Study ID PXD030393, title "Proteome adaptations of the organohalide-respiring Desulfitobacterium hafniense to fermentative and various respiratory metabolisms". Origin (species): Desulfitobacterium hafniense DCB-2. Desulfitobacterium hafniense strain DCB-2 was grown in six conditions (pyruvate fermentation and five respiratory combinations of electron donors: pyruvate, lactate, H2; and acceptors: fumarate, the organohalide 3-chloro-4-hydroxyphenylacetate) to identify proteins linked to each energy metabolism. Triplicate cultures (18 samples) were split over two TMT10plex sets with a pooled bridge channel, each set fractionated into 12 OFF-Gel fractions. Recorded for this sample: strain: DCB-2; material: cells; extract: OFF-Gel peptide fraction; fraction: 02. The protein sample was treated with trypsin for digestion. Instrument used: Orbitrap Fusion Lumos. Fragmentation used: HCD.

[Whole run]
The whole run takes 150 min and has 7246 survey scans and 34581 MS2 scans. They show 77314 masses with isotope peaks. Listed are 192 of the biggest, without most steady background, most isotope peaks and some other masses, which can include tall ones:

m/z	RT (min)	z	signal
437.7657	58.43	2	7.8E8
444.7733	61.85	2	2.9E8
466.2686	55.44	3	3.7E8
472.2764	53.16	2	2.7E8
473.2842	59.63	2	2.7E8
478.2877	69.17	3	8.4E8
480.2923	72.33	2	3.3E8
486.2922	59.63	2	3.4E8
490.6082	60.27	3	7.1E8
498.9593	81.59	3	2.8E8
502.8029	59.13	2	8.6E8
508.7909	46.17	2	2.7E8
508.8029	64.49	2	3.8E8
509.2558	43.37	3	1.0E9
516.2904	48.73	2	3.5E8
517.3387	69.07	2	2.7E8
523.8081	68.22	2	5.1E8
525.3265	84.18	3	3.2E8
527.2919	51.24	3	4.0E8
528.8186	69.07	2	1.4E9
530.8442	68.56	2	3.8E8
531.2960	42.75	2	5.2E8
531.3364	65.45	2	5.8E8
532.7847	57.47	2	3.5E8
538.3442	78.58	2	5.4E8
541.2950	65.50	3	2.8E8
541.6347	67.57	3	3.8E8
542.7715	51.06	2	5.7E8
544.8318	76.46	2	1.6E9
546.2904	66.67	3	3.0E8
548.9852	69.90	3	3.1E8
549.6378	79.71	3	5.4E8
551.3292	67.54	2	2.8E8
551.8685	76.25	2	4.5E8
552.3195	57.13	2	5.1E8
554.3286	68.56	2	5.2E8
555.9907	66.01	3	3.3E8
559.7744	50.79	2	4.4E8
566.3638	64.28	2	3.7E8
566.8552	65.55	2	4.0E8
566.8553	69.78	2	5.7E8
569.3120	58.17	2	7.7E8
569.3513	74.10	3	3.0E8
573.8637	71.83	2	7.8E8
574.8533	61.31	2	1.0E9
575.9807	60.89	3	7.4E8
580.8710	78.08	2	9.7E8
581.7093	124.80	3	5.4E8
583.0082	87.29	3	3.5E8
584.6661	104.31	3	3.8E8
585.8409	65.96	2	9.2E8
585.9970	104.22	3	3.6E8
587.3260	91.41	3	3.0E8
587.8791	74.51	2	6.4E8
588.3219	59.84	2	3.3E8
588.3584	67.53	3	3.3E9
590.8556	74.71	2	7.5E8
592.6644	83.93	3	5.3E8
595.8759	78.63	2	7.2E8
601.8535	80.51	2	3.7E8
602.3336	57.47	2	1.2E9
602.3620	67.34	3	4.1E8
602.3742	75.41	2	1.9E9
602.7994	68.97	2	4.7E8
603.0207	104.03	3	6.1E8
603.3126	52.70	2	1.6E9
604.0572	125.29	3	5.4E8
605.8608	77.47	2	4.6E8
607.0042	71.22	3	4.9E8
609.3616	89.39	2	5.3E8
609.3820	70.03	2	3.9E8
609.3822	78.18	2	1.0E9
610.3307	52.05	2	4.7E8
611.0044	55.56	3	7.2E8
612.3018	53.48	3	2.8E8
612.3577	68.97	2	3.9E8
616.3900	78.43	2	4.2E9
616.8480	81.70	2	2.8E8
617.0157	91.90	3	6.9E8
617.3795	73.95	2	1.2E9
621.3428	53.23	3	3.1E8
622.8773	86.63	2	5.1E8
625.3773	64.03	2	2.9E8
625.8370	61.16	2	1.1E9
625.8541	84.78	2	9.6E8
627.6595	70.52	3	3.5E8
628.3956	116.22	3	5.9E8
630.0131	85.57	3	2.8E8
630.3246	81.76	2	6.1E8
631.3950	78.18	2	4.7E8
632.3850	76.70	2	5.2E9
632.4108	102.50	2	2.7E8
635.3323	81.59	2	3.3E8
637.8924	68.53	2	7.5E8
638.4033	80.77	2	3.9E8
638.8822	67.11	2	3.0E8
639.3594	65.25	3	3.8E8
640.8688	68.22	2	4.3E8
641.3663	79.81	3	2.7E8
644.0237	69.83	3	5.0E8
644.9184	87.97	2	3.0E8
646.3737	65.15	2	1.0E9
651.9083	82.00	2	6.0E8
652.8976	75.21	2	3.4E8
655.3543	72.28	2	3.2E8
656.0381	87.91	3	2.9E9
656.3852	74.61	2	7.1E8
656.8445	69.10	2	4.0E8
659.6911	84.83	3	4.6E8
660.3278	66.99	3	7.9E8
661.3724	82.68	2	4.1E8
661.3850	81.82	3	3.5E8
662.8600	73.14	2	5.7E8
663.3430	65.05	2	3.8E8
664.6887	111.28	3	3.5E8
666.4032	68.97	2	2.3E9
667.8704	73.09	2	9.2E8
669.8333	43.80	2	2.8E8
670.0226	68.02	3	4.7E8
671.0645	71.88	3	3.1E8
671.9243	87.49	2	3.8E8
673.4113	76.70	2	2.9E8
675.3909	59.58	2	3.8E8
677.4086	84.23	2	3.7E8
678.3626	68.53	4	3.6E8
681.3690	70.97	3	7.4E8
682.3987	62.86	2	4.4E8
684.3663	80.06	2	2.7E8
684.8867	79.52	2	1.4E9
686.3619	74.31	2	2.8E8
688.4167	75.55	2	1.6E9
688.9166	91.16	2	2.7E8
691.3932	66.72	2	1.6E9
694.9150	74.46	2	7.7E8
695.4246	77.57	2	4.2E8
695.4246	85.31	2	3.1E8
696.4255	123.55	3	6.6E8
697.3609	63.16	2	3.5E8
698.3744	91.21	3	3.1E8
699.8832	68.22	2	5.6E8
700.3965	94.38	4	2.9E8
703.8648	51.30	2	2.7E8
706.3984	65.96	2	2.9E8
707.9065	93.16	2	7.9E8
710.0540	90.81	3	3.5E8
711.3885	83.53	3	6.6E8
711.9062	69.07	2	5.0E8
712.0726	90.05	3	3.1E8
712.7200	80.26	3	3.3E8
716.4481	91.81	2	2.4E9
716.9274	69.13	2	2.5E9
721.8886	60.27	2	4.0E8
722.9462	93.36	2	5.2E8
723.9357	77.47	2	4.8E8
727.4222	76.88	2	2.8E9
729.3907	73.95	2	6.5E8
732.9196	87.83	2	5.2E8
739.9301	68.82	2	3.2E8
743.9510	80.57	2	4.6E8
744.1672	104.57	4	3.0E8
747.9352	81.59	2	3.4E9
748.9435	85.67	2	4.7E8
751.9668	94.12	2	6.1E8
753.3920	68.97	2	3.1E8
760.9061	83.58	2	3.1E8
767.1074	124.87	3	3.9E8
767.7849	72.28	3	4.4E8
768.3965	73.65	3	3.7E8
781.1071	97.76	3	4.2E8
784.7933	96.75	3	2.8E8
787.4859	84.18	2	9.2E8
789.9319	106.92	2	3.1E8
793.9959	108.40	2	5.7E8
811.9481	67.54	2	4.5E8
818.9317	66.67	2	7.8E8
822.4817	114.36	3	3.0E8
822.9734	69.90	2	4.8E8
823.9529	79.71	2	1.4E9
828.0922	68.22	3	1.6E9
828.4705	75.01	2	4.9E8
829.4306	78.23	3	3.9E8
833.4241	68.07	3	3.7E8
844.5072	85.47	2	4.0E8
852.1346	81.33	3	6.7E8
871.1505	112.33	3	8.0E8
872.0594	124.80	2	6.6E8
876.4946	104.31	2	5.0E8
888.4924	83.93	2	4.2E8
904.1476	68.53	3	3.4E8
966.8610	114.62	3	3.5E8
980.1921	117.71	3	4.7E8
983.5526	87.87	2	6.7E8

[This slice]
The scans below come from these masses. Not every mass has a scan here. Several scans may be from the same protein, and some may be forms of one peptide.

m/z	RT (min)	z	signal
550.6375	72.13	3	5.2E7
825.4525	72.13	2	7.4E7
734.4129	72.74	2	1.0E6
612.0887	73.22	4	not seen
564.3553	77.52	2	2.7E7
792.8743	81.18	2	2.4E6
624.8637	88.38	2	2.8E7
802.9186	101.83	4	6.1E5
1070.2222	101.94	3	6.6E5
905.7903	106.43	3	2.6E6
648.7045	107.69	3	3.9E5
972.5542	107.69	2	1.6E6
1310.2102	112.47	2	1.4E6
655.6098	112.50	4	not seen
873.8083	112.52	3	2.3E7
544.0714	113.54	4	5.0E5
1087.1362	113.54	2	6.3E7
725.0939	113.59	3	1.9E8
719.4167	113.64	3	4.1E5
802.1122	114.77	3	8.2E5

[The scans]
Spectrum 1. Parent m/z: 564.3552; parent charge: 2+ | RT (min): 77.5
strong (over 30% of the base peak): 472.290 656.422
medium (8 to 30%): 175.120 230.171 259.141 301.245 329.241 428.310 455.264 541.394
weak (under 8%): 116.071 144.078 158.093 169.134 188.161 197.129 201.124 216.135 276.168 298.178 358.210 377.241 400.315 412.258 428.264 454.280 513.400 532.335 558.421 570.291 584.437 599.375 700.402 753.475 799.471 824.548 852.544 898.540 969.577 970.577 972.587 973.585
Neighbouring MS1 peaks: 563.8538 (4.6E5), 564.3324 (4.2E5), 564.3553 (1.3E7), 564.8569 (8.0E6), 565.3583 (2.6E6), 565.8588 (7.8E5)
Likeliest peptide: [TMT6plex]-VVIDPVTR - 0.99
Source protein: Hydrogen:quinone oxidoreductase (Dhaf_2742, B8FWF6)
Ions assigned: 472.290 -> y4; 656.422 -> b4; 230.171 -> cleaved tag; 329.241 -> b1; 428.310 -> b2; 175.120 -> y1; 301.245 -> a1; 259.141 -> y2-NH3; 455.264 -> y4-NH3; 541.394 -> b3; 169.134 -> int(PV-CO); 799.471 -> y7; 197.129 -> int(PV); 158.093 -> y1-NH3; 454.280 -> y4-H2O; 276.168 -> y2; 753.475 -> b5; 298.178 -> int(PVT); 852.544 -> b6; 400.315 -> a2; 700.402 -> y6; 824.548 -> a6; 358.210 -> y3-NH3; 513.400 -> a3; 570.291 -> y5-NH3; 201.124 -> int(VT)

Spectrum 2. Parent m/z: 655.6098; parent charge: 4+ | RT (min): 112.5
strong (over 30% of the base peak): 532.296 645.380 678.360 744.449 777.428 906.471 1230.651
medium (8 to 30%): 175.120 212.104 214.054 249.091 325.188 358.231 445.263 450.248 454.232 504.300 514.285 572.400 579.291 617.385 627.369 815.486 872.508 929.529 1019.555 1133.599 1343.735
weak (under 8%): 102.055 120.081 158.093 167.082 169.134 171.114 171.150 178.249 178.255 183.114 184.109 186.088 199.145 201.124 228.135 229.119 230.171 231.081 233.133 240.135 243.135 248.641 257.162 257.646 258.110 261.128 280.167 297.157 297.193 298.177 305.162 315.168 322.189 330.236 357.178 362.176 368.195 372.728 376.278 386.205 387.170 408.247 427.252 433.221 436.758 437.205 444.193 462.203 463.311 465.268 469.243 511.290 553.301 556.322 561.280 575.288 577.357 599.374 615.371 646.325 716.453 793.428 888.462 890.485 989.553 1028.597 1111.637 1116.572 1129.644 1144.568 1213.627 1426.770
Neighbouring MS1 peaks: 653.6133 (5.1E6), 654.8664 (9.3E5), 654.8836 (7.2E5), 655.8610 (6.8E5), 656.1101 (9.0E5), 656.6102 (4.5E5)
Likeliest peptide: [TMT6plex]-QSSIVAGGVTM[Oxidation]LPNIEVVEQFR - 0.99
Source protein: Hydrogen:quinone oxidoreductase (Dhaf_2742, B8FWF6)
Ions assigned: 645.380 -> b4; 1230.651 -> y10; 532.296 -> b3; 744.449 -> b5; 777.428 -> y6; 906.471 -> y7; 678.360 -> y5; 929.529 -> b8; 212.104 -> int(PN); 579.291 -> y4; 617.385 -> a4; 514.285 -> b3-H2O; 249.091 -> int(TM[Oxidation]); 450.248 -> y3; 815.486 -> b6; 1019.555 -> y8; 627.369 -> b4-H2O; 325.188 -> int(LPN); 445.263 -> b2; 1133.599 -> y9; 504.300 -> a3; 175.120 -> y1; 872.508 -> b7; 358.231 -> b1; 1343.735 -> y11; 454.232 -> int(PNIE); 230.171 -> cleaved tag; 1028.597 -> b9; 1213.627 -> y10-NH3; 362.176 -> int(TM[Oxidation]L); 201.124 -> int(SI); 553.301 -> int(PNIEV); 322.189 -> y2; 305.162 -> y2-NH3; 233.133 -> int(M[Oxidation]L-CO); 229.119 -> int(EV); 888.462 -> y7-H2O; 183.114 -> int(SI-H2O); 158.093 -> y1-NH3; 120.081 -> immonium F; 433.221 -> y3-NH3; 231.081 -> int(TM[Oxidation]-H2O); 184.109 -> int(PN-CO); 357.178 -> int(NIE); 102.055 -> immonium E; 716.453 -> a5; 1426.770 -> y12-CH4SO; 171.150 -> int(VV-CO); 186.088 -> int(AGG); 315.168 -> int(GGVT); 330.236 -> a1; 427.252 -> b2-H2O; 1111.637 -> b10-H2O; 258.110 -> int(EQ); 228.135 -> int(NI); 561.280 -> y4-H2O; 199.145 -> int(VV); 243.135 -> int(IE); 171.114 -> int(VA); 1116.572 -> y9-NH3; 261.128 -> int(M[Oxidation]L); 1129.644 -> b10

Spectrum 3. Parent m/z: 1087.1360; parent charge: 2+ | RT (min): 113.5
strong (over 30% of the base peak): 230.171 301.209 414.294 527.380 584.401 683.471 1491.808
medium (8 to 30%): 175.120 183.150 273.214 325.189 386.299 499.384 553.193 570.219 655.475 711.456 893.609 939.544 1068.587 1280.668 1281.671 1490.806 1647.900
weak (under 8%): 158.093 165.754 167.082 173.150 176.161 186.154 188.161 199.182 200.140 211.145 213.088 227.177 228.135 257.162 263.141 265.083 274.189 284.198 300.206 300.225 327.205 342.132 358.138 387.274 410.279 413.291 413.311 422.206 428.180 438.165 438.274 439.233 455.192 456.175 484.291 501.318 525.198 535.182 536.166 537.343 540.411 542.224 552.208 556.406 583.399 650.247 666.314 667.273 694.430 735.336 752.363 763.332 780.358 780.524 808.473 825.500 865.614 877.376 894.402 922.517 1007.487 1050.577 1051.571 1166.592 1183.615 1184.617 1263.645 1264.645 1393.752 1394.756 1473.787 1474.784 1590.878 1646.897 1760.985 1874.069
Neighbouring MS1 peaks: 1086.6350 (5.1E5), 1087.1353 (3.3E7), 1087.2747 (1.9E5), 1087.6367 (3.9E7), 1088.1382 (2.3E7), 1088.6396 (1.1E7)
Likeliest peptide: [TMT6plex]-ALIGVPIPDENNPINIVR - 0.99
Source protein: Hydrogen:quinone oxidoreductase (Dhaf_2742, B8FWF6)
Ions assigned: 584.401 -> b4; 414.294 -> b2; 301.209 -> b1; 527.380 -> b3; 683.471 -> b5; 230.171 -> cleaved tag; 273.214 -> a1; 1068.587 -> y9; 386.299 -> a2; 655.475 -> a5; 1490.806 -> y13; 1281.671 -> y11 isotope; 175.120 -> y1; 711.456 -> y6; 325.189 -> int(NPI); 1280.668 -> y11; 570.219 -> int(PDENN); 499.384 -> a3; 183.150 -> int(PI-CO); 939.544 -> y8; 893.609 -> b7; 456.175 -> int(PDEN); 342.132 -> int(PDE); 484.291 -> y4-NH3; 438.274 -> int(PINI); 808.473 -> y7-NH3; 211.145 -> int(PI); 501.318 -> y4; 825.500 -> y7; 213.088 -> int(PD); 257.162 -> y2-NH3; 1646.897 -> y15; 274.189 -> y2; 387.274 -> y3; 1474.784 -> y13-NH3 isotope; 694.430 -> y6-NH3; 667.273 -> int(PDENNP); 922.517 -> y8-NH3; 228.135 -> int(IN); 200.140 -> int(IN-CO); 1473.787 -> y13-NH3; 1051.571 -> y9-H2O isotope; 439.233 -> int(NNPI); 1394.756 -> y12 isotope; 455.192 -> int(ENNP); 780.524 -> b6; 1264.645 -> y11-NH3 isotope; 1184.617 -> y10 isotope; 1050.577 -> y9-H2O; 284.198 -> int(LIG); 556.406 -> a4; 1183.615 -> y10; 158.093 -> y1-NH3; 537.343 -> int(PINIV); 199.182 -> int(LI-CO); 1263.645 -> y11-NH3; 358.138 -> int(ENN); 865.614 -> a7; 1166.592 -> y10-NH3; 1393.752 -> y12; 327.205 -> int(NIV); 227.177 -> int(LI); 666.314 -> int(PIPDEN)

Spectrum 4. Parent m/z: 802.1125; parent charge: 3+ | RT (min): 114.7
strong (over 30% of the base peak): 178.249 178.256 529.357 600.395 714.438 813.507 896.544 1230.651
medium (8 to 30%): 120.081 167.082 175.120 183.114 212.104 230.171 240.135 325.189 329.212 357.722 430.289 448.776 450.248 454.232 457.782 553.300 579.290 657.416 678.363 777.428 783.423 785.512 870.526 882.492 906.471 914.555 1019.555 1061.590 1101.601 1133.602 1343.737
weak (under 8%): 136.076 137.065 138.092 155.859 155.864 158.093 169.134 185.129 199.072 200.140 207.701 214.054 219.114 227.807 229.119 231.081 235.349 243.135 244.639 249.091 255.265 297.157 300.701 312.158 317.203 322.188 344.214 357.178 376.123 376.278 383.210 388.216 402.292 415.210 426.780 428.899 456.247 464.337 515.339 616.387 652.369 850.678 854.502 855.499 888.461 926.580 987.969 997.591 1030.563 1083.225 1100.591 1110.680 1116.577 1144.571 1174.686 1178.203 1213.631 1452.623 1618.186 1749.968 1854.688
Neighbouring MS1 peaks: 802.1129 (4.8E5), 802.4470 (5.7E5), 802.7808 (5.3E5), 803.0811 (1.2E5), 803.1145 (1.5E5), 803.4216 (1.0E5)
Against scan 2, the neutral mass is about 215.09 Da lighter. Recurring here: that scan's y4, y5, y6, y7, y8, y9, y10 and y11. Shifted by that mass: that scan's b3 to 317.203 (b1 here), b4 to 430.289 (b2 here), b5 to 529.357 (b3 here), b6 to 600.395 (b4 here), b7 to 657.416 (b5 here).
Likeliest peptide: [TMT6plex]-SIVAGGVTM[Oxidation]LPNIEVVEQFR - 0.99
Source protein: Hydrogen:quinone oxidoreductase (Dhaf_2742, B8FWF6)
Ions assigned: 1230.651 -> y10; 714.438 -> b6; 529.357 -> b3; 813.507 -> b7; 896.544 -> b8-H2O; 600.395 -> b4; 120.081 -> immonium F; 777.428 -> y6; 906.471 -> y7; 212.104 -> int(PN); 657.416 -> b5; 914.555 -> b8; 678.363 -> y5; 230.171 -> cleaved tag; 430.289 -> b2; 1019.555 -> y8; 1133.602 -> y9; 454.232 -> int(PNIE); 785.512 -> a7; 579.290 -> y4; 175.120 -> y1; 325.189 -> int(LPN); 1061.590 -> b9; 1343.737 -> y11; 450.248 -> y3; 553.300 -> int(PNIEV); 402.292 -> a2; 249.091 -> int(TM[Oxidation]); 997.591 -> b9-CH4SO; 357.178 -> int(NIE); 1213.631 -> y10-NH3; 322.188 -> y2; 158.093 -> y1-NH3; 1110.680 -> b10-CH4SO; 888.461 -> y7-H2O; 456.247 -> int(NIEV); 1116.577 -> y9-NH3; 652.369 -> int(PNIEVV); 231.081 -> int(TM[Oxidation]-H2O); 243.135 -> int(IE); 317.203 -> b1; 229.119 -> int(EV)

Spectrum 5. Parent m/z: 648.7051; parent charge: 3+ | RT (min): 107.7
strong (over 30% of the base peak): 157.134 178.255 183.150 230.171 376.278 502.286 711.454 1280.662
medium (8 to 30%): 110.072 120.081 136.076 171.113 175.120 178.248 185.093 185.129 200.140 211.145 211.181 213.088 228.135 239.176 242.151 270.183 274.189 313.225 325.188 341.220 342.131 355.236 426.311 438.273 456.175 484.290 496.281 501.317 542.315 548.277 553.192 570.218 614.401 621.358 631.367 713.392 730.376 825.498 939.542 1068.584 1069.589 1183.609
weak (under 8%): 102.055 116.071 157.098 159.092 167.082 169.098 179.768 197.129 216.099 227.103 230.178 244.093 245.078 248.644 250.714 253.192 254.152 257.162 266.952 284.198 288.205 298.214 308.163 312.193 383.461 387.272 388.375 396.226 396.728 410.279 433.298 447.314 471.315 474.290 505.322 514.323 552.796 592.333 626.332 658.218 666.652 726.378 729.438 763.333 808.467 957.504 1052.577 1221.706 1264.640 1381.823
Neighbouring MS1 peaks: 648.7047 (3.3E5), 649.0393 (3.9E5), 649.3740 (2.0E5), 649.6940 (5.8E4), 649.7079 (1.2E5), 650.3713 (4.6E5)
Compared with scan 3, the neutral mass is about 229.16 Da lighter. Shared peaks include that scan's y3, y4, y6, y7, y8, y9, y10 and y11. Shifted by that mass: that scan's b2 to 185.129, b3 to 298.214, b4 to 355.236.
Likeliest peptide: ALIGVPIPDENNPINIVR - 0.99
Source protein: Hydrogen:quinone oxidoreductase (Dhaf_2742, B8FWF6)
Ions assigned: 711.454 -> y6; 1280.662 -> y11; 157.134 -> a2; 175.120 -> y1; 501.317 -> y4; 355.236 -> b4; 185.129 -> b2; 325.188 -> int(NPI); 1183.609 -> y10; 341.220 -> int(INI); 614.401 -> y5; 456.175 -> int(PDEN); 342.131 -> int(PDE); 570.218 -> int(PDENN); 1069.589 -> y9 isotope; 825.498 -> y7; 939.542 -> y8; 1068.584 -> y9; 438.273 -> int(PINI); 484.290 -> y4-NH3; 270.183 -> int(IGV); 274.189 -> y2; 257.162 -> y2-NH3; 254.152 -> int(GVP); 387.272 -> y3; 102.055 -> immonium E; 284.198 -> int(LIG); 808.467 -> y7-NH3; 298.214 -> b3

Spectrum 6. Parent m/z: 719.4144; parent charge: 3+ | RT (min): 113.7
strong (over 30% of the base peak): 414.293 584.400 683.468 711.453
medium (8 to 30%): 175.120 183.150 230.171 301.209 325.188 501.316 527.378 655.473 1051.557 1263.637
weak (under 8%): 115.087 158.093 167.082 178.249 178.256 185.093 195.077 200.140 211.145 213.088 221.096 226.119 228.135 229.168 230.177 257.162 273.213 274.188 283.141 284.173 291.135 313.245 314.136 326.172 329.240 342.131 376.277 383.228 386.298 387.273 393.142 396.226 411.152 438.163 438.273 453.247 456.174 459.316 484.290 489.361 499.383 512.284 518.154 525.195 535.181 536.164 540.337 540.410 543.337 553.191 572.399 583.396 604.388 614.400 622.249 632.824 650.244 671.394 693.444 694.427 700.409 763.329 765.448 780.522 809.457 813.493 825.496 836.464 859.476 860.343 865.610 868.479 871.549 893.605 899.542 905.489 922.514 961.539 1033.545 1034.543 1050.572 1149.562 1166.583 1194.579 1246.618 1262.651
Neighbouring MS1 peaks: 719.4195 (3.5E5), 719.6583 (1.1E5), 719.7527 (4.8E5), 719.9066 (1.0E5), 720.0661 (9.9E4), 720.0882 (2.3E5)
Relative to scan 3, the neutral mass is about 17.04 Da lighter. Recurring here: that scan's b6, b7, y1, y2, y3, y4, y6 and y7. Moved by the same mass: that scan's y8 to 922.514, y9 to 1051.557, y10 to 1166.583, y11 to 1263.637.
Likeliest peptide: [TMT6plex]-ALIGVPIPDEN[Ammonia-loss]NPINIVR - 0.70
Source protein: Hydrogen:quinone oxidoreductase (Dhaf_2742, B8FWF6), if the peptide is right
Ions assigned: 584.400 -> b4; 683.468 -> b5; 711.453 -> y6; 414.293 -> b2; 655.473 -> a5; 1263.637 -> y11; 230.171 -> cleaved tag; 527.378 -> b3; 301.209 -> b1; 183.150 -> int(PI-CO); 1051.557 -> y9; 175.120 -> y1; 325.188 -> int(NPI); 501.316 -> y4; 213.088 -> int(PD); 386.298 -> a2; 1166.583 -> y10; 893.605 -> b7; 273.213 -> a1; 185.093 -> int(PD-CO); 553.191 -> int(PDEN[Ammonia-loss]N); 499.383 -> a3; 211.145 -> int(PI); 387.273 -> y3; 257.162 -> y2-NH3; 438.273 -> int(PINI); 484.290 -> y4-NH3; 274.188 -> y2; 614.400 -> y5; 342.131 -> int(PDE); 694.427 -> y6-NH3; 228.135 -> int(IN); 922.514 -> y8; 1246.618 -> y11-NH3; 200.140 -> int(IN-CO); 780.522 -> b6; 158.093 -> y1-NH3; 453.247 -> y8-NH3++; 438.163 -> int(EN[Ammonia-loss]NP); 1149.562 -> y10-NH3; 865.610 -> a7; 825.496 -> y7; 1034.543 -> y9-H2O isotope; 650.244 -> int(PDEN[Ammonia-loss]NP); 1033.545 -> y9-H2O; 326.172 -> int(IPD); 905.489 -> y8-NH3

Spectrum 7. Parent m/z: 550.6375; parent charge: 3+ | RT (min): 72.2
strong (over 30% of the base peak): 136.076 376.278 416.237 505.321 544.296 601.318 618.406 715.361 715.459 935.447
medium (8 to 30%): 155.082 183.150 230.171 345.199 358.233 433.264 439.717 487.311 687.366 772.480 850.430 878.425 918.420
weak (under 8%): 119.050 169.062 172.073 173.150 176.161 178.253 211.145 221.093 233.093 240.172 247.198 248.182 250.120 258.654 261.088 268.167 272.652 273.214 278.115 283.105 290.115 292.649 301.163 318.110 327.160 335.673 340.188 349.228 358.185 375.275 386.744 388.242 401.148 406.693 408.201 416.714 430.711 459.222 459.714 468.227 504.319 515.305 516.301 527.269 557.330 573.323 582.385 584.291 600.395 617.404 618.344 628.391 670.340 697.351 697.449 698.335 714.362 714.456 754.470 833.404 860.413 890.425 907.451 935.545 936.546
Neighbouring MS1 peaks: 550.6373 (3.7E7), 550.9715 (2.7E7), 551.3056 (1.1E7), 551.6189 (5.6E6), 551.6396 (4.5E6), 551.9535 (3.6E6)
Likeliest peptide: [TMT6plex]-DAQGNYGPLEK[TMT6plex] - 0.99
Source protein: Hydrogen:quinone oxidoreductase (Dhaf_2742, B8FWF6)
Ions assigned: 715.361 -> b5; 505.321 -> y2; 136.076 -> immonium Y; 715.459 -> y4; 618.406 -> y3; 376.278 -> y1; 544.296 -> b3; 935.447 -> b7; 601.318 -> b4; 416.237 -> b2; 772.480 -> y5; 687.366 -> a5; 183.150 -> int(PL-CO); 230.171 -> cleaved tag; 345.199 -> b1; 850.430 -> a6; 878.425 -> b6; 358.233 -> y4++; 487.311 -> y2-H2O; 918.420 -> b7-NH3; 155.082 -> int(GP); 211.145 -> int(PL); 516.301 -> a3; 388.242 -> a2; 584.291 -> b4-NH3; 172.073 -> int(GN); 698.335 -> b5-NH3; 268.167 -> int(GPL); 340.188 -> int(PLE); 600.395 -> y3-H2O; 573.323 -> a4; 697.351 -> b5-H2O; 907.451 -> a7; 527.269 -> b3-NH3; 697.449 -> y4-H2O; 349.228 -> y4-H2O++; 250.120 -> int(NY-CO); 936.546 -> y6 isotope; 386.744 -> y5++; 935.545 -> y6; 860.413 -> b6-H2O; 221.093 -> int(YG); 754.470 -> y5-H2O; 278.115 -> int(NY)

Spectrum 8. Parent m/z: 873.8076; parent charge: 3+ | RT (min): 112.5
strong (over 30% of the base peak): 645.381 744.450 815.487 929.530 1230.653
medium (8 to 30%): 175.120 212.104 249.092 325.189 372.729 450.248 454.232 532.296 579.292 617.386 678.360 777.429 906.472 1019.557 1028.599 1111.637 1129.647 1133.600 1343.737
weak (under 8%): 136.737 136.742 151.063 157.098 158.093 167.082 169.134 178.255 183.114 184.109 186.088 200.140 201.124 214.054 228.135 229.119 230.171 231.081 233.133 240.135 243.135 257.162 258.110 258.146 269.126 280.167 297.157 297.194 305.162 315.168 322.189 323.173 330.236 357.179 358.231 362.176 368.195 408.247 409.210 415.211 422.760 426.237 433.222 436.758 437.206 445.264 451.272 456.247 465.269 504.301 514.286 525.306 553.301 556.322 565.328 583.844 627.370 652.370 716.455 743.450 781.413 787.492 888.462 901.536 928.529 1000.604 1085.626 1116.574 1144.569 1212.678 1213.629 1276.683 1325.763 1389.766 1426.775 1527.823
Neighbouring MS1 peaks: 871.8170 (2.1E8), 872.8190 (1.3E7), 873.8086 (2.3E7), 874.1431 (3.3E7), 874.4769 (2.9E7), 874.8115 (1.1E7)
Same neutral mass as scan 2, in a different charge state and at about the same time. Shared peaks include that scan's y4, y5, y6, y7, y8, y9, y10 and y11.
Likeliest peptide: [TMT6plex]-QSSIVAGGVTM[Oxidation]LPNIEVVEQFR - 0.99
Source protein: Hydrogen:quinone oxidoreductase (Dhaf_2742, B8FWF6)
Ions assigned: 1230.653 -> y10; 929.530 -> b8; 744.450 -> b5; 645.381 -> b4; 815.487 -> b6; 212.104 -> int(PN); 906.472 -> y7; 532.296 -> b3; 777.429 -> y6; 1028.599 -> b9; 454.232 -> int(PNIE); 678.360 -> y5; 1019.557 -> y8; 1133.600 -> y9; 450.248 -> y3; 1343.737 -> y11; 325.189 -> int(LPN); 617.386 -> a4; 1129.647 -> b10; 1111.637 -> b10-H2O; 579.292 -> y4; 175.120 -> y1; 249.092 -> int(TM[Oxidation]); 553.301 -> int(PNIEV); 1000.604 -> a9; 358.231 -> b1; 1213.629 -> y10-NH3; 627.370 -> b4-H2O; 240.135 -> int(GVT-H2O); 1426.775 -> y12-CH4SO; 445.264 -> b2; 1527.823 -> y13-CH4SO; 514.286 -> b3-H2O; 183.114 -> int(SI-H2O); 1116.574 -> y9-NH3; 322.189 -> y2; 201.124 -> int(SI); 357.179 -> int(NIE); 1276.683 -> b11; 230.171 -> cleaved tag; 901.536 -> a8; 305.162 -> y2-NH3; 716.455 -> a5; 184.109 -> int(PN-CO); 1212.678 -> b11-CH4SO; 158.093 -> y1-NH3; 888.462 -> y7-H2O; 652.370 -> int(PNIEVV); 228.135 -> int(NI); 258.146 -> int(GVT); 229.119 -> int(EV); 231.081 -> int(TM[Oxidation]-H2O); 504.301 -> a3; 315.168 -> int(GGVT); 330.236 -> a1; 200.140 -> int(NI-CO); 433.222 -> y3-NH3; 186.088 -> int(AGG); 1389.766 -> b12; 456.247 -> int(NIEV); 787.492 -> a6; 157.098 -> int(GV); 243.135 -> int(IE); 362.176 -> int(TM[Oxidation]L); 258.110 -> int(EQ); 1325.763 -> b12-CH4SO

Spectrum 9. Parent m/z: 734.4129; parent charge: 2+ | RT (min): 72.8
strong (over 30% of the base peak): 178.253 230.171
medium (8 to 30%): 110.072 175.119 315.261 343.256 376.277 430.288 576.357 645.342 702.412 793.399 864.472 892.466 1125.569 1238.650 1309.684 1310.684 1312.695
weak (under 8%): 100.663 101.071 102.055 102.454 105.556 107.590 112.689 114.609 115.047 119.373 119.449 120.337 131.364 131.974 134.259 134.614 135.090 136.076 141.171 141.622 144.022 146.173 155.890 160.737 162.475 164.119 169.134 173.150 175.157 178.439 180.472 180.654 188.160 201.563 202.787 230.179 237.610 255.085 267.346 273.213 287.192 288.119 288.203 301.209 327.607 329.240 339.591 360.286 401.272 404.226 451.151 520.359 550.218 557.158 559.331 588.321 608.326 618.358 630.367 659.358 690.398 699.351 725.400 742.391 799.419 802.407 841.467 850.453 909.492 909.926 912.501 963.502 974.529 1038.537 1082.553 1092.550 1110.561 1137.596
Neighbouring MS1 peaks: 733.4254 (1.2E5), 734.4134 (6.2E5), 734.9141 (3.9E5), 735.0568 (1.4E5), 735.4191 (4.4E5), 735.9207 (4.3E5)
Likeliest peptide: [TMT6plex]-ISEAM[Dioxidation]VAEK[TMT6plex] - 0.90
Source protein: Cysteine-rich domain-containing protein (Dhaf_3259, B8G1M5)
Ions assigned: 230.171 -> cleaved tag; 376.277 -> y1; 1125.569 -> y8; 793.399 -> b5; 892.466 -> b6; 315.261 -> a1; 343.256 -> b1; 576.357 -> y3; 430.288 -> b2; 864.472 -> a6; 559.331 -> b3; 1092.550 -> b8; 963.502 -> b7; 725.400 -> p-H2O++; 909.492 -> y6; 451.151 -> int(SEAM[Dioxidation]); 1038.537 -> y7; 630.367 -> b4; 102.055 -> immonium E; 288.119 -> int(SEA)

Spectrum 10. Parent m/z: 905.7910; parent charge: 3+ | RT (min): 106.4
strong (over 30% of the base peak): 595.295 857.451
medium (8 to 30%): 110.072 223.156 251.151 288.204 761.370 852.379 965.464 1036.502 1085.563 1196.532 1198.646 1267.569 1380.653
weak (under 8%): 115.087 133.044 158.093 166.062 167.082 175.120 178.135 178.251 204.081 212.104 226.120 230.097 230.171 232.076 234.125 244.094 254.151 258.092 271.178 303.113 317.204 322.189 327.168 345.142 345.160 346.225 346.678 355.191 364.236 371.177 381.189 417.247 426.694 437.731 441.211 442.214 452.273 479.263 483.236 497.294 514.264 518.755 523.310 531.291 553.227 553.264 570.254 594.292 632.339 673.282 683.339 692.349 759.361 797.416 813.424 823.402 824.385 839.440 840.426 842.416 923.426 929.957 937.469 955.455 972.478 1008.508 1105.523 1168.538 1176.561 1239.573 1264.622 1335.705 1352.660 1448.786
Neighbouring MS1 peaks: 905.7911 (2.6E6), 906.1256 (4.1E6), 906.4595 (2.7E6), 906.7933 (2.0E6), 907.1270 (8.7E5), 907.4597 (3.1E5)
Likeliest peptide: [TMT6plex]-SYDPC[Carbamidomethyl]LAC[Carbamidomethyl]AIHLIDPQTNEIR - 0.99
Source protein: Hydrogen:quinone oxidoreductase (Dhaf_2742, B8FWF6)
Ions assigned: 857.451 -> y7; 595.295 -> b3; 852.379 -> b5; 110.072 -> immonium H; 1036.502 -> b7; 1267.569 -> b9; 1085.563 -> y9; 965.464 -> b6; 1198.646 -> y10; 251.151 -> int(IH); 1196.532 -> b8; 288.204 -> y2; 223.156 -> int(IH-CO); 1380.653 -> b10; 1335.705 -> y11; 175.120 -> y1; 972.478 -> y8; 840.426 -> y14++; 230.171 -> cleaved tag; 133.044 -> immonium C(cam); 824.385 -> a5; 937.469 -> a6; 479.263 -> int(HLID); 692.349 -> b4; 317.204 -> b1; 570.254 -> int(PQTNE); 1168.538 -> a8; 1239.573 -> a9; 258.092 -> int(PC[Carbamidomethyl]); 759.361 -> b11++; 226.120 -> int(PQ); 364.236 -> int(IHL); 839.440 -> y7-H2O; 232.076 -> int(AC[Carbamidomethyl]); 632.339 -> y5; 345.142 -> int(TNE); 371.177 -> int(PC[Carbamidomethyl]L); 442.214 -> int(PC[Carbamidomethyl]LA); 230.097 -> int(PC[Carbamidomethyl]-CO); 327.168 -> int(PQT); 345.160 -> int(C[Carbamidomethyl]LA); 683.339 -> int(PQTNEI); 452.273 -> a2; 531.291 -> y4; 1008.508 -> a7; 673.282 -> int(PC[Carbamidomethyl]LAC[Carbamidomethyl]A); 1448.786 -> y12; 929.957 -> b14++; 955.455 -> y8-NH3; 271.178 -> y2-NH3; 322.189 -> int(AIH); 158.093 -> y1-NH3; 441.211 -> int(PQTN); 244.094 -> int(NE); 303.113 -> int(AC[Carbamidomethyl]A); 204.081 -> int(AC[Carbamidomethyl]-CO); 514.264 -> y4-NH3; 1352.660 -> a10; 417.247 -> y3

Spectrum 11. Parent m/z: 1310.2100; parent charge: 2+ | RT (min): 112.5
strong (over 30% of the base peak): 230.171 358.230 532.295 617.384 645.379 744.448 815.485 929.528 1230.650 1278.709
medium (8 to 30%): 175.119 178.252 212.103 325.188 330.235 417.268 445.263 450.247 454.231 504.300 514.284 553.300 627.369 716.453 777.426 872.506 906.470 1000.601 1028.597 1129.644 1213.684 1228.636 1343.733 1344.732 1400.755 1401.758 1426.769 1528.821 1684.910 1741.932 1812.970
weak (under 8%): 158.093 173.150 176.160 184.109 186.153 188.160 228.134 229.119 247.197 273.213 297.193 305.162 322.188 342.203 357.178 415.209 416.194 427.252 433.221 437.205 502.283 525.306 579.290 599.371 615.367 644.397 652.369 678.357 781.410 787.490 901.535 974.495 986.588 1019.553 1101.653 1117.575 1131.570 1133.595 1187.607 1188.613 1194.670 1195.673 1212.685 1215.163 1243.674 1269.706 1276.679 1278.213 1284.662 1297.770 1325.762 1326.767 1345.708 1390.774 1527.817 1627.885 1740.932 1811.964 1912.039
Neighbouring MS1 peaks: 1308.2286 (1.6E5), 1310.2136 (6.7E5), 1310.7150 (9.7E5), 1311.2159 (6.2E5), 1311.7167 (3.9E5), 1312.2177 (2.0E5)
Same neutral mass as scan 8, in a different charge state and at about the same time. The peaks in common include that scan's y4, y5, y6, y7, y8, y9, y10 and y11.
Likeliest peptide: [TMT6plex]-QSSIVAGGVTM[Oxidation]LPNIEVVEQFR - 0.99
Source protein: Hydrogen:quinone oxidoreductase (Dhaf_2742, B8FWF6)
Ions assigned: 532.295 -> b3; 645.379 -> b4; 744.448 -> b5; 1230.650 -> y10; 230.171 -> cleaved tag; 358.230 -> b1; 617.384 -> a4; 929.528 -> b8; 815.485 -> b6; 445.263 -> b2; 330.235 -> a1; 504.300 -> a3; 175.119 -> y1; 450.247 -> y3; 777.426 -> y6; 1028.597 -> b9; 454.231 -> int(PNIE); 212.103 -> int(PN); 1129.644 -> b10; 514.284 -> b3-H2O; 716.453 -> a5; 872.506 -> b7; 627.369 -> b4-H2O; 553.300 -> int(PNIEV); 325.188 -> int(LPN); 1426.769 -> y12-CH4SO; 1344.732 -> y11 isotope; 417.268 -> a2; 1343.733 -> y11; 906.470 -> y7; 1000.601 -> a9; 1213.684 -> b11-CH4SO isotope; 1212.685 -> b11-CH4SO; 1740.932 -> y16-CH4SO; 678.357 -> y5; 1326.767 -> b12-CH4SO isotope; 158.093 -> y1-NH3; 305.162 -> y2-NH3; 1325.762 -> b12-CH4SO; 322.188 -> y2; 579.290 -> y4; 1019.553 -> y8; 1527.817 -> y13-CH4SO; 1811.964 -> y17-CH4SO; 787.490 -> a6; 1133.595 -> y9; 652.369 -> int(PNIEVV); 901.535 -> a8; 357.178 -> int(NIE); 184.109 -> int(PN-CO); 1101.653 -> a10; 1276.679 -> b11; 229.119 -> int(EV); 228.134 -> int(NI); 342.203 -> int(IEV); 427.252 -> b2-H2O; 1278.213 -> p-CH4SO++; 433.221 -> y3-NH3

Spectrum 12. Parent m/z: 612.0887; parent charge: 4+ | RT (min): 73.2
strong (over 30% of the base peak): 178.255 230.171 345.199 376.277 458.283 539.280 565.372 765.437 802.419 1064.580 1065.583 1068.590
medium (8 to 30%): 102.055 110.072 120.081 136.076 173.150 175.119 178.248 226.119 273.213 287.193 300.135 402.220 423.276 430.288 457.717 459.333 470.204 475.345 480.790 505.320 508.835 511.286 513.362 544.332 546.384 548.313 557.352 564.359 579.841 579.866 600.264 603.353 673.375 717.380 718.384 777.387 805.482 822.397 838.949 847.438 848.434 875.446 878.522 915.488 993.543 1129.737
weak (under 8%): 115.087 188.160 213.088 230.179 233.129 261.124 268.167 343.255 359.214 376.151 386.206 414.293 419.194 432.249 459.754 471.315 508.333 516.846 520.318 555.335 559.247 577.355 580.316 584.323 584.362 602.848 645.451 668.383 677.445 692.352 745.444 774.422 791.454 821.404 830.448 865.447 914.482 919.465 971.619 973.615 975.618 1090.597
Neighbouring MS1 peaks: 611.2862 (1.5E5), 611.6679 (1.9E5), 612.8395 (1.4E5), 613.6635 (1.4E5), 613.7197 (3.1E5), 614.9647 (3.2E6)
Likeliest peptide: [TMT6plex]-GDHPYDSDTVPDLAK[TMT6plex]K[TMT6plex] - 0.95
Source protein: Hydrogen:quinone oxidoreductase (Dhaf_2742, B8FWF6)
Ions assigned: 230.171 -> cleaved tag; 376.277 -> y1; 539.280 -> b3; 565.372 -> y6++; 402.220 -> b2; 459.333 -> y4++; 136.076 -> immonium Y; 110.072 -> immonium H; 457.717 -> b6++; 511.286 -> a3; 1129.737 -> y6; 600.264 -> b9-H2O++; 287.193 -> b1; 516.846 -> y5++; 508.333 -> y5-NH3++

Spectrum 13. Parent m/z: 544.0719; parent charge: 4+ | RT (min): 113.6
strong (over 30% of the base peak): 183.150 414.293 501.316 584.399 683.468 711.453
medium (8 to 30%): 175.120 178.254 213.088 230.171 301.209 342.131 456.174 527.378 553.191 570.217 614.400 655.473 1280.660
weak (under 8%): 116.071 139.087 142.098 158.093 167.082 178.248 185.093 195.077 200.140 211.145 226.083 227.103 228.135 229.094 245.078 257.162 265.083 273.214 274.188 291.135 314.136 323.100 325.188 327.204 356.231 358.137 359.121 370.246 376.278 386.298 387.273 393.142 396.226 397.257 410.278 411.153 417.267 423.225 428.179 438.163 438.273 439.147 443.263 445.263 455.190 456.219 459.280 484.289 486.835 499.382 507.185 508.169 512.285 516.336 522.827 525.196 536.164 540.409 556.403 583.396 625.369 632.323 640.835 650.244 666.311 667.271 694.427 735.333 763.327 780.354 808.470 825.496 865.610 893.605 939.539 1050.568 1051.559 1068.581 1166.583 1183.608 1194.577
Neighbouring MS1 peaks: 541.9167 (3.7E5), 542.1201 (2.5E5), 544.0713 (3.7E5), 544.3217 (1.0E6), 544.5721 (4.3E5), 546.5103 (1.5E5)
Same neutral mass as scan 3, in a different charge state and at about the same time. The peaks in common include that scan's y3, y4, y6, y7, y8, y9, y10 and y11.
Likeliest peptide: [TMT6plex]-ALIGVPIPDENNPINIVR - 0.99
Source protein: Hydrogen:quinone oxidoreductase (Dhaf_2742, B8FWF6)
Ions assigned: 584.399 -> b4; 711.453 -> y6; 683.468 -> b5; 501.316 -> y4; 414.293 -> b2; 183.150 -> int(PI-CO); 527.378 -> b3; 301.209 -> b1; 213.088 -> int(PD); 175.120 -> y1; 655.473 -> a5; 456.174 -> int(PDEN); 1280.660 -> y11; 342.131 -> int(PDE); 230.171 -> cleaved tag; 614.400 -> y5; 570.217 -> int(PDENN); 1183.608 -> y10; 211.145 -> int(PI); 386.298 -> a2; 1068.581 -> y9; 325.188 -> int(NPI); 825.496 -> y7; 185.093 -> int(PD-CO); 274.188 -> y2; 939.539 -> y8; 228.135 -> int(IN); 200.140 -> int(IN-CO); 484.289 -> y4-NH3; 257.162 -> y2-NH3; 387.273 -> y3; 273.214 -> a1; 893.605 -> b7; 499.382 -> a3; 356.231 -> y6++; 694.427 -> y6-NH3; 1051.559 -> y9-NH3; 438.273 -> int(PINI); 1166.583 -> y10-NH3; 640.835 -> y11++; 245.078 -> int(DE); 455.190 -> int(ENNP); 666.311 -> int(PIPDEN); 667.271 -> int(PDENNP); 158.093 -> y1-NH3; 370.246 -> y3-NH3; 327.204 -> int(NIV); 556.403 -> a4; 358.137 -> int(ENN); 423.225 -> int(PIPD); 632.323 -> y11-NH3++; 359.121 -> int(DEN); 808.470 -> y7-NH3; 1050.568 -> y9-H2O; 229.094 -> int(NN); 865.610 -> a7

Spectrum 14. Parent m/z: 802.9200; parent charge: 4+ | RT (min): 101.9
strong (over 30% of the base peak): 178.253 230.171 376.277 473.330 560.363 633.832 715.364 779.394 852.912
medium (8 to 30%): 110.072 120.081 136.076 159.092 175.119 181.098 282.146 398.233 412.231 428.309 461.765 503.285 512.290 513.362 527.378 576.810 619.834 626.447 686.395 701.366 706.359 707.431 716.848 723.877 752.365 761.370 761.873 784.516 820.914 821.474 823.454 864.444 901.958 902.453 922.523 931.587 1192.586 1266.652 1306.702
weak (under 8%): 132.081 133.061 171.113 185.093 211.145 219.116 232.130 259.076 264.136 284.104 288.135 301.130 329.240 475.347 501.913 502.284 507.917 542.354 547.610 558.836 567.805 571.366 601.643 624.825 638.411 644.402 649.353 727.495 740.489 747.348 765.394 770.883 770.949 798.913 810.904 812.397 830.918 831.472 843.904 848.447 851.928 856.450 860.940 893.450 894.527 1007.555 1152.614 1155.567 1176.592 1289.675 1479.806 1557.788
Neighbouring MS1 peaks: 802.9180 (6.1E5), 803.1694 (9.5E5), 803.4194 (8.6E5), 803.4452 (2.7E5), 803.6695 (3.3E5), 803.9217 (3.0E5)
Likeliest peptide: [TMT6plex]-IK[Succinyl]DHVTENYQM[Oxidation]VVPTTWNFSPK[TMT6plex] - 0.85
Source protein: Hydrogen:quinone oxidoreductase (Dhaf_2742, B8FWF6)
Ions assigned: 473.330 -> y2; 633.832 -> b8++; 779.394 -> b10++; 715.364 -> b9++; 852.912 -> b11++; 560.363 -> y3; 376.277 -> y1; 230.171 -> cleaved tag; 823.454 -> b4; 120.081 -> immonium F; 686.395 -> b3; 922.523 -> b5; 412.231 -> b4++; 707.431 -> y4; 136.076 -> immonium Y; 159.092 -> immonium W; 576.810 -> b7++; 461.765 -> b5++; 821.474 -> y5; 902.453 -> b12++; 1306.702 -> y9; 110.072 -> immonium H; 512.290 -> b6++; 1266.652 -> b8; 706.359 -> b9-H2O++; 503.285 -> b6-H2O++; 567.805 -> b7-H2O++; 770.883 -> b10-NH3++; 571.366 -> b2; 624.825 -> b8-H2O++; 301.130 -> int(WN); 1007.555 -> y6; 747.348 -> int(PTTWNF); 1289.675 -> y9-NH3; 185.093 -> int(SP); 1152.614 -> b7; 843.904 -> b11-H2O++; 1557.788 -> b10; 288.135 -> int(TW); 542.354 -> y3-H2O; 894.527 -> a5

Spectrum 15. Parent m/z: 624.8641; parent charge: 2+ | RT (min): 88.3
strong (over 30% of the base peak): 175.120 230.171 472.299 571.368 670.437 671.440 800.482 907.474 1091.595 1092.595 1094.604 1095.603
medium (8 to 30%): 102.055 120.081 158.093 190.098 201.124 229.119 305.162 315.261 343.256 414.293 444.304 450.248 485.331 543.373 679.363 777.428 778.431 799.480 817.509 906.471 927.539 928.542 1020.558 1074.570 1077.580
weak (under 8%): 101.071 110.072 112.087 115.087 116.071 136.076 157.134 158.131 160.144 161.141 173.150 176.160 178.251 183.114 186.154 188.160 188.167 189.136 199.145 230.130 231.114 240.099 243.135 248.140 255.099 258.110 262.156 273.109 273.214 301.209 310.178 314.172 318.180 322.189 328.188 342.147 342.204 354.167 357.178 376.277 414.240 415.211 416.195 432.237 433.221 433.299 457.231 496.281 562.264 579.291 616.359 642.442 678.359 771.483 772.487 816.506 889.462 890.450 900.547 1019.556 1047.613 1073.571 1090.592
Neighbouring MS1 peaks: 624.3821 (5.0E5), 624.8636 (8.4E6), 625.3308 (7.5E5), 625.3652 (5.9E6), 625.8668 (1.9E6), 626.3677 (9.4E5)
Compared with scan 4, this peptide measures about 1155.60 Da lighter. Recurring here: scan 4's y1, y2, y3, y4, y5, y6 and y7.
Likeliest peptide: [TMT6plex]-IEVVEQFR - 0.99
Source protein: Hydrogen:quinone oxidoreductase (Dhaf_2742, B8FWF6)
Ions assigned: 230.171 -> cleaved tag; 175.120 -> y1; 472.299 -> b2; 571.368 -> b3; 670.437 -> b4; 120.081 -> immonium F; 158.093 -> y1-NH3; 450.248 -> y3; 799.480 -> b5; 315.261 -> a1; 343.256 -> b1; 305.162 -> y2-NH3; 906.471 -> y7; 777.428 -> y6; 543.373 -> a3; 444.304 -> a2; 927.539 -> b6; 102.055 -> immonium E; 322.189 -> y2; 678.359 -> y5; 357.178 -> int(VEQ); 579.291 -> y4; 101.071 -> immonium Q; 433.221 -> y3-NH3; 328.188 -> int(EVV); 642.442 -> a4; 112.087 -> immonium R-NH3; 771.483 -> a5; 457.231 -> int(EVVE); 310.178 -> int(EVV-H2O); 562.264 -> y4-NH3; 432.237 -> y3-H2O

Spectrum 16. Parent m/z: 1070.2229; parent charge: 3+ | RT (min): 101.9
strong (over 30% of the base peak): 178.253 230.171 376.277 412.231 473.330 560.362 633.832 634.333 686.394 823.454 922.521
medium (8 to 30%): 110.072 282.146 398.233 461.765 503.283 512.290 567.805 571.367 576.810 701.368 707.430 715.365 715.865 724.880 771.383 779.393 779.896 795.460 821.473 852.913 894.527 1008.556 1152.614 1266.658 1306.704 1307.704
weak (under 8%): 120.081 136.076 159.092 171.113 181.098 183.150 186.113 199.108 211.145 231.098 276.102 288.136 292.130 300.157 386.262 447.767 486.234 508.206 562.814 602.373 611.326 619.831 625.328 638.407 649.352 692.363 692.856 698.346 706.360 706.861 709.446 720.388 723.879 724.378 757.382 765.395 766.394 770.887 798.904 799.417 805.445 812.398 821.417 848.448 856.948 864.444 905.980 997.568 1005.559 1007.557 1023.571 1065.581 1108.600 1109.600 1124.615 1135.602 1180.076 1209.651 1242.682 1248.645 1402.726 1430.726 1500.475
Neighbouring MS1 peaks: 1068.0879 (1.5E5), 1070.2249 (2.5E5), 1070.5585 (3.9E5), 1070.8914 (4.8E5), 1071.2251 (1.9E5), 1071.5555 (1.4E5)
Same neutral mass as scan 14, in a different charge state and at about the same time. Recurring here: scan 14's b11++, y1, y2, y3, y4, y5, y6 and y9.
Likeliest peptide: [TMT6plex]-IK[Succinyl]DHVTENYQM[Oxidation]VVPTTWNFSPK[TMT6plex] - 0.90
Source protein: Hydrogen:quinone oxidoreductase (Dhaf_2742, B8FWF6)
Ions assigned: 473.330 -> y2; 686.394 -> b3; 230.171 -> cleaved tag; 823.454 -> b4; 412.231 -> b4++; 376.277 -> y1; 560.362 -> y3; 634.333 -> b8++ isotope; 633.832 -> b8++; 922.521 -> b5; 715.865 -> b9++ isotope; 1307.704 -> y9 isotope; 715.365 -> b9++; 1306.704 -> y9; 779.896 -> b10++ isotope; 707.430 -> y4; 512.290 -> b6++; 779.393 -> b10++; 461.765 -> b5++; 795.460 -> a4; 821.473 -> y5; 894.527 -> a5; 1266.658 -> b8; 571.367 -> b2; 1152.614 -> b7; 282.146 -> int(PTT-H2O); 110.072 -> immonium H; 576.810 -> b7++; 852.913 -> b11++; 1008.556 -> y6 isotope; 567.805 -> b7-H2O++; 503.283 -> b6-H2O++; 771.383 -> b10-NH3++ isotope; 181.098 -> int(PT-H2O); 1007.557 -> y6; 159.092 -> immonium W; 1023.571 -> b6; 706.861 -> b9-H2O++ isotope; 136.076 -> immonium Y; 1109.600 -> y7 isotope; 770.887 -> b10-NH3++; 120.081 -> immonium F; 1108.600 -> y7; 199.108 -> int(PT); 486.234 -> int(PTTW); 171.113 -> int(PT-CO); 300.157 -> int(PTT); 508.206 -> int(TENY); 1209.651 -> y8; 706.360 -> b9-H2O++; 1124.615 -> a7; 231.098 -> int(TE); 1005.559 -> b6-H2O; 288.136 -> int(TW); 276.102 -> int(QM[Oxidation]); 292.130 -> int(YQ); 1248.645 -> b8-H2O; 805.445 -> b4-H2O

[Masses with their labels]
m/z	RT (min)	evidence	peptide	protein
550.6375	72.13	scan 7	[TMT6plex]-DAQGNYGPLEK[TMT6plex]	Hydrogen:quinone oxidoreductase (B8FWF6)
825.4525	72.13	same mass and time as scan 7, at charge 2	[TMT6plex]-DAQGNYGPLEK[TMT6plex]	Hydrogen:quinone oxidoreductase (B8FWF6)
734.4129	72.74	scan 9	[TMT6plex]-ISEAM[Dioxidation]VAEK[TMT6plex]	Cysteine-rich domain-containing protein (B8G1M5)
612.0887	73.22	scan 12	[TMT6plex]-GDHPYDSDTVPDLAK[TMT6plex]K[TMT6plex]	Hydrogen:quinone oxidoreductase (B8FWF6)
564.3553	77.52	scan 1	[TMT6plex]-VVIDPVTR	Hydrogen:quinone oxidoreductase (B8FWF6)
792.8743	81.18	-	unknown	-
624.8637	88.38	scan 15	[TMT6plex]-IEVVEQFR	Hydrogen:quinone oxidoreductase (B8FWF6)
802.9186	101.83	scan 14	[TMT6plex]-IK[Succinyl]DHVTENYQM[Oxidation]VVPTTWNFSPK[TMT6plex]	Hydrogen:quinone oxidoreductase (B8FWF6)
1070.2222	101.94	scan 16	[TMT6plex]-IK[Succinyl]DHVTENYQM[Oxidation]VVPTTWNFSPK[TMT6plex]	Hydrogen:quinone oxidoreductase (B8FWF6)
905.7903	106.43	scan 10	[TMT6plex]-SYDPC[Carbamidomethyl]LAC[Carbamidomethyl]AIHLIDPQTNEIR	Hydrogen:quinone oxidoreductase (B8FWF6)
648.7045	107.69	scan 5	ALIGVPIPDENNPINIVR	Hydrogen:quinone oxidoreductase (B8FWF6)
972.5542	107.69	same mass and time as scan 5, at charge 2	ALIGVPIPDENNPINIVR	Hydrogen:quinone oxidoreductase (B8FWF6)
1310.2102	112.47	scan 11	[TMT6plex]-QSSIVAGGVTM[Oxidation]LPNIEVVEQFR	Hydrogen:quinone oxidoreductase (B8FWF6)
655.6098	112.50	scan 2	[TMT6plex]-QSSIVAGGVTM[Oxidation]LPNIEVVEQFR	Hydrogen:quinone oxidoreductase (B8FWF6)
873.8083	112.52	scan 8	[TMT6plex]-QSSIVAGGVTM[Oxidation]LPNIEVVEQFR	Hydrogen:quinone oxidoreductase (B8FWF6)
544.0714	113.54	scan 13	[TMT6plex]-ALIGVPIPDENNPINIVR	Hydrogen:quinone oxidoreductase (B8FWF6)
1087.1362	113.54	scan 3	[TMT6plex]-ALIGVPIPDENNPINIVR	Hydrogen:quinone oxidoreductase (B8FWF6)
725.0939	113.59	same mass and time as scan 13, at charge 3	[TMT6plex]-ALIGVPIPDENNPINIVR	Hydrogen:quinone oxidoreductase (B8FWF6)
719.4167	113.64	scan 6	[TMT6plex]-ALIGVPIPDEN[Ammonia-loss]NPINIVR (uncertain)	Hydrogen:quinone oxidoreductase (B8FWF6), if the peptide is right
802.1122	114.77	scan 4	[TMT6plex]-SIVAGGVTM[Oxidation]LPNIEVVEQFR	Hydrogen:quinone oxidoreductase (B8FWF6)

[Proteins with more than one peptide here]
- Scans 1, 2, 3, 4, 5, 7, 8, 10, 11, 12, 13, 14, 15 and 16: 9 peptides of Hydrogen:quinone oxidoreductase (Dhaf_2742, B8FWF6). These scans cover residues 4-11, 198-219, 313-328, 439-489 and 493-513 of its 518 residues. Scan 6 may belong here too.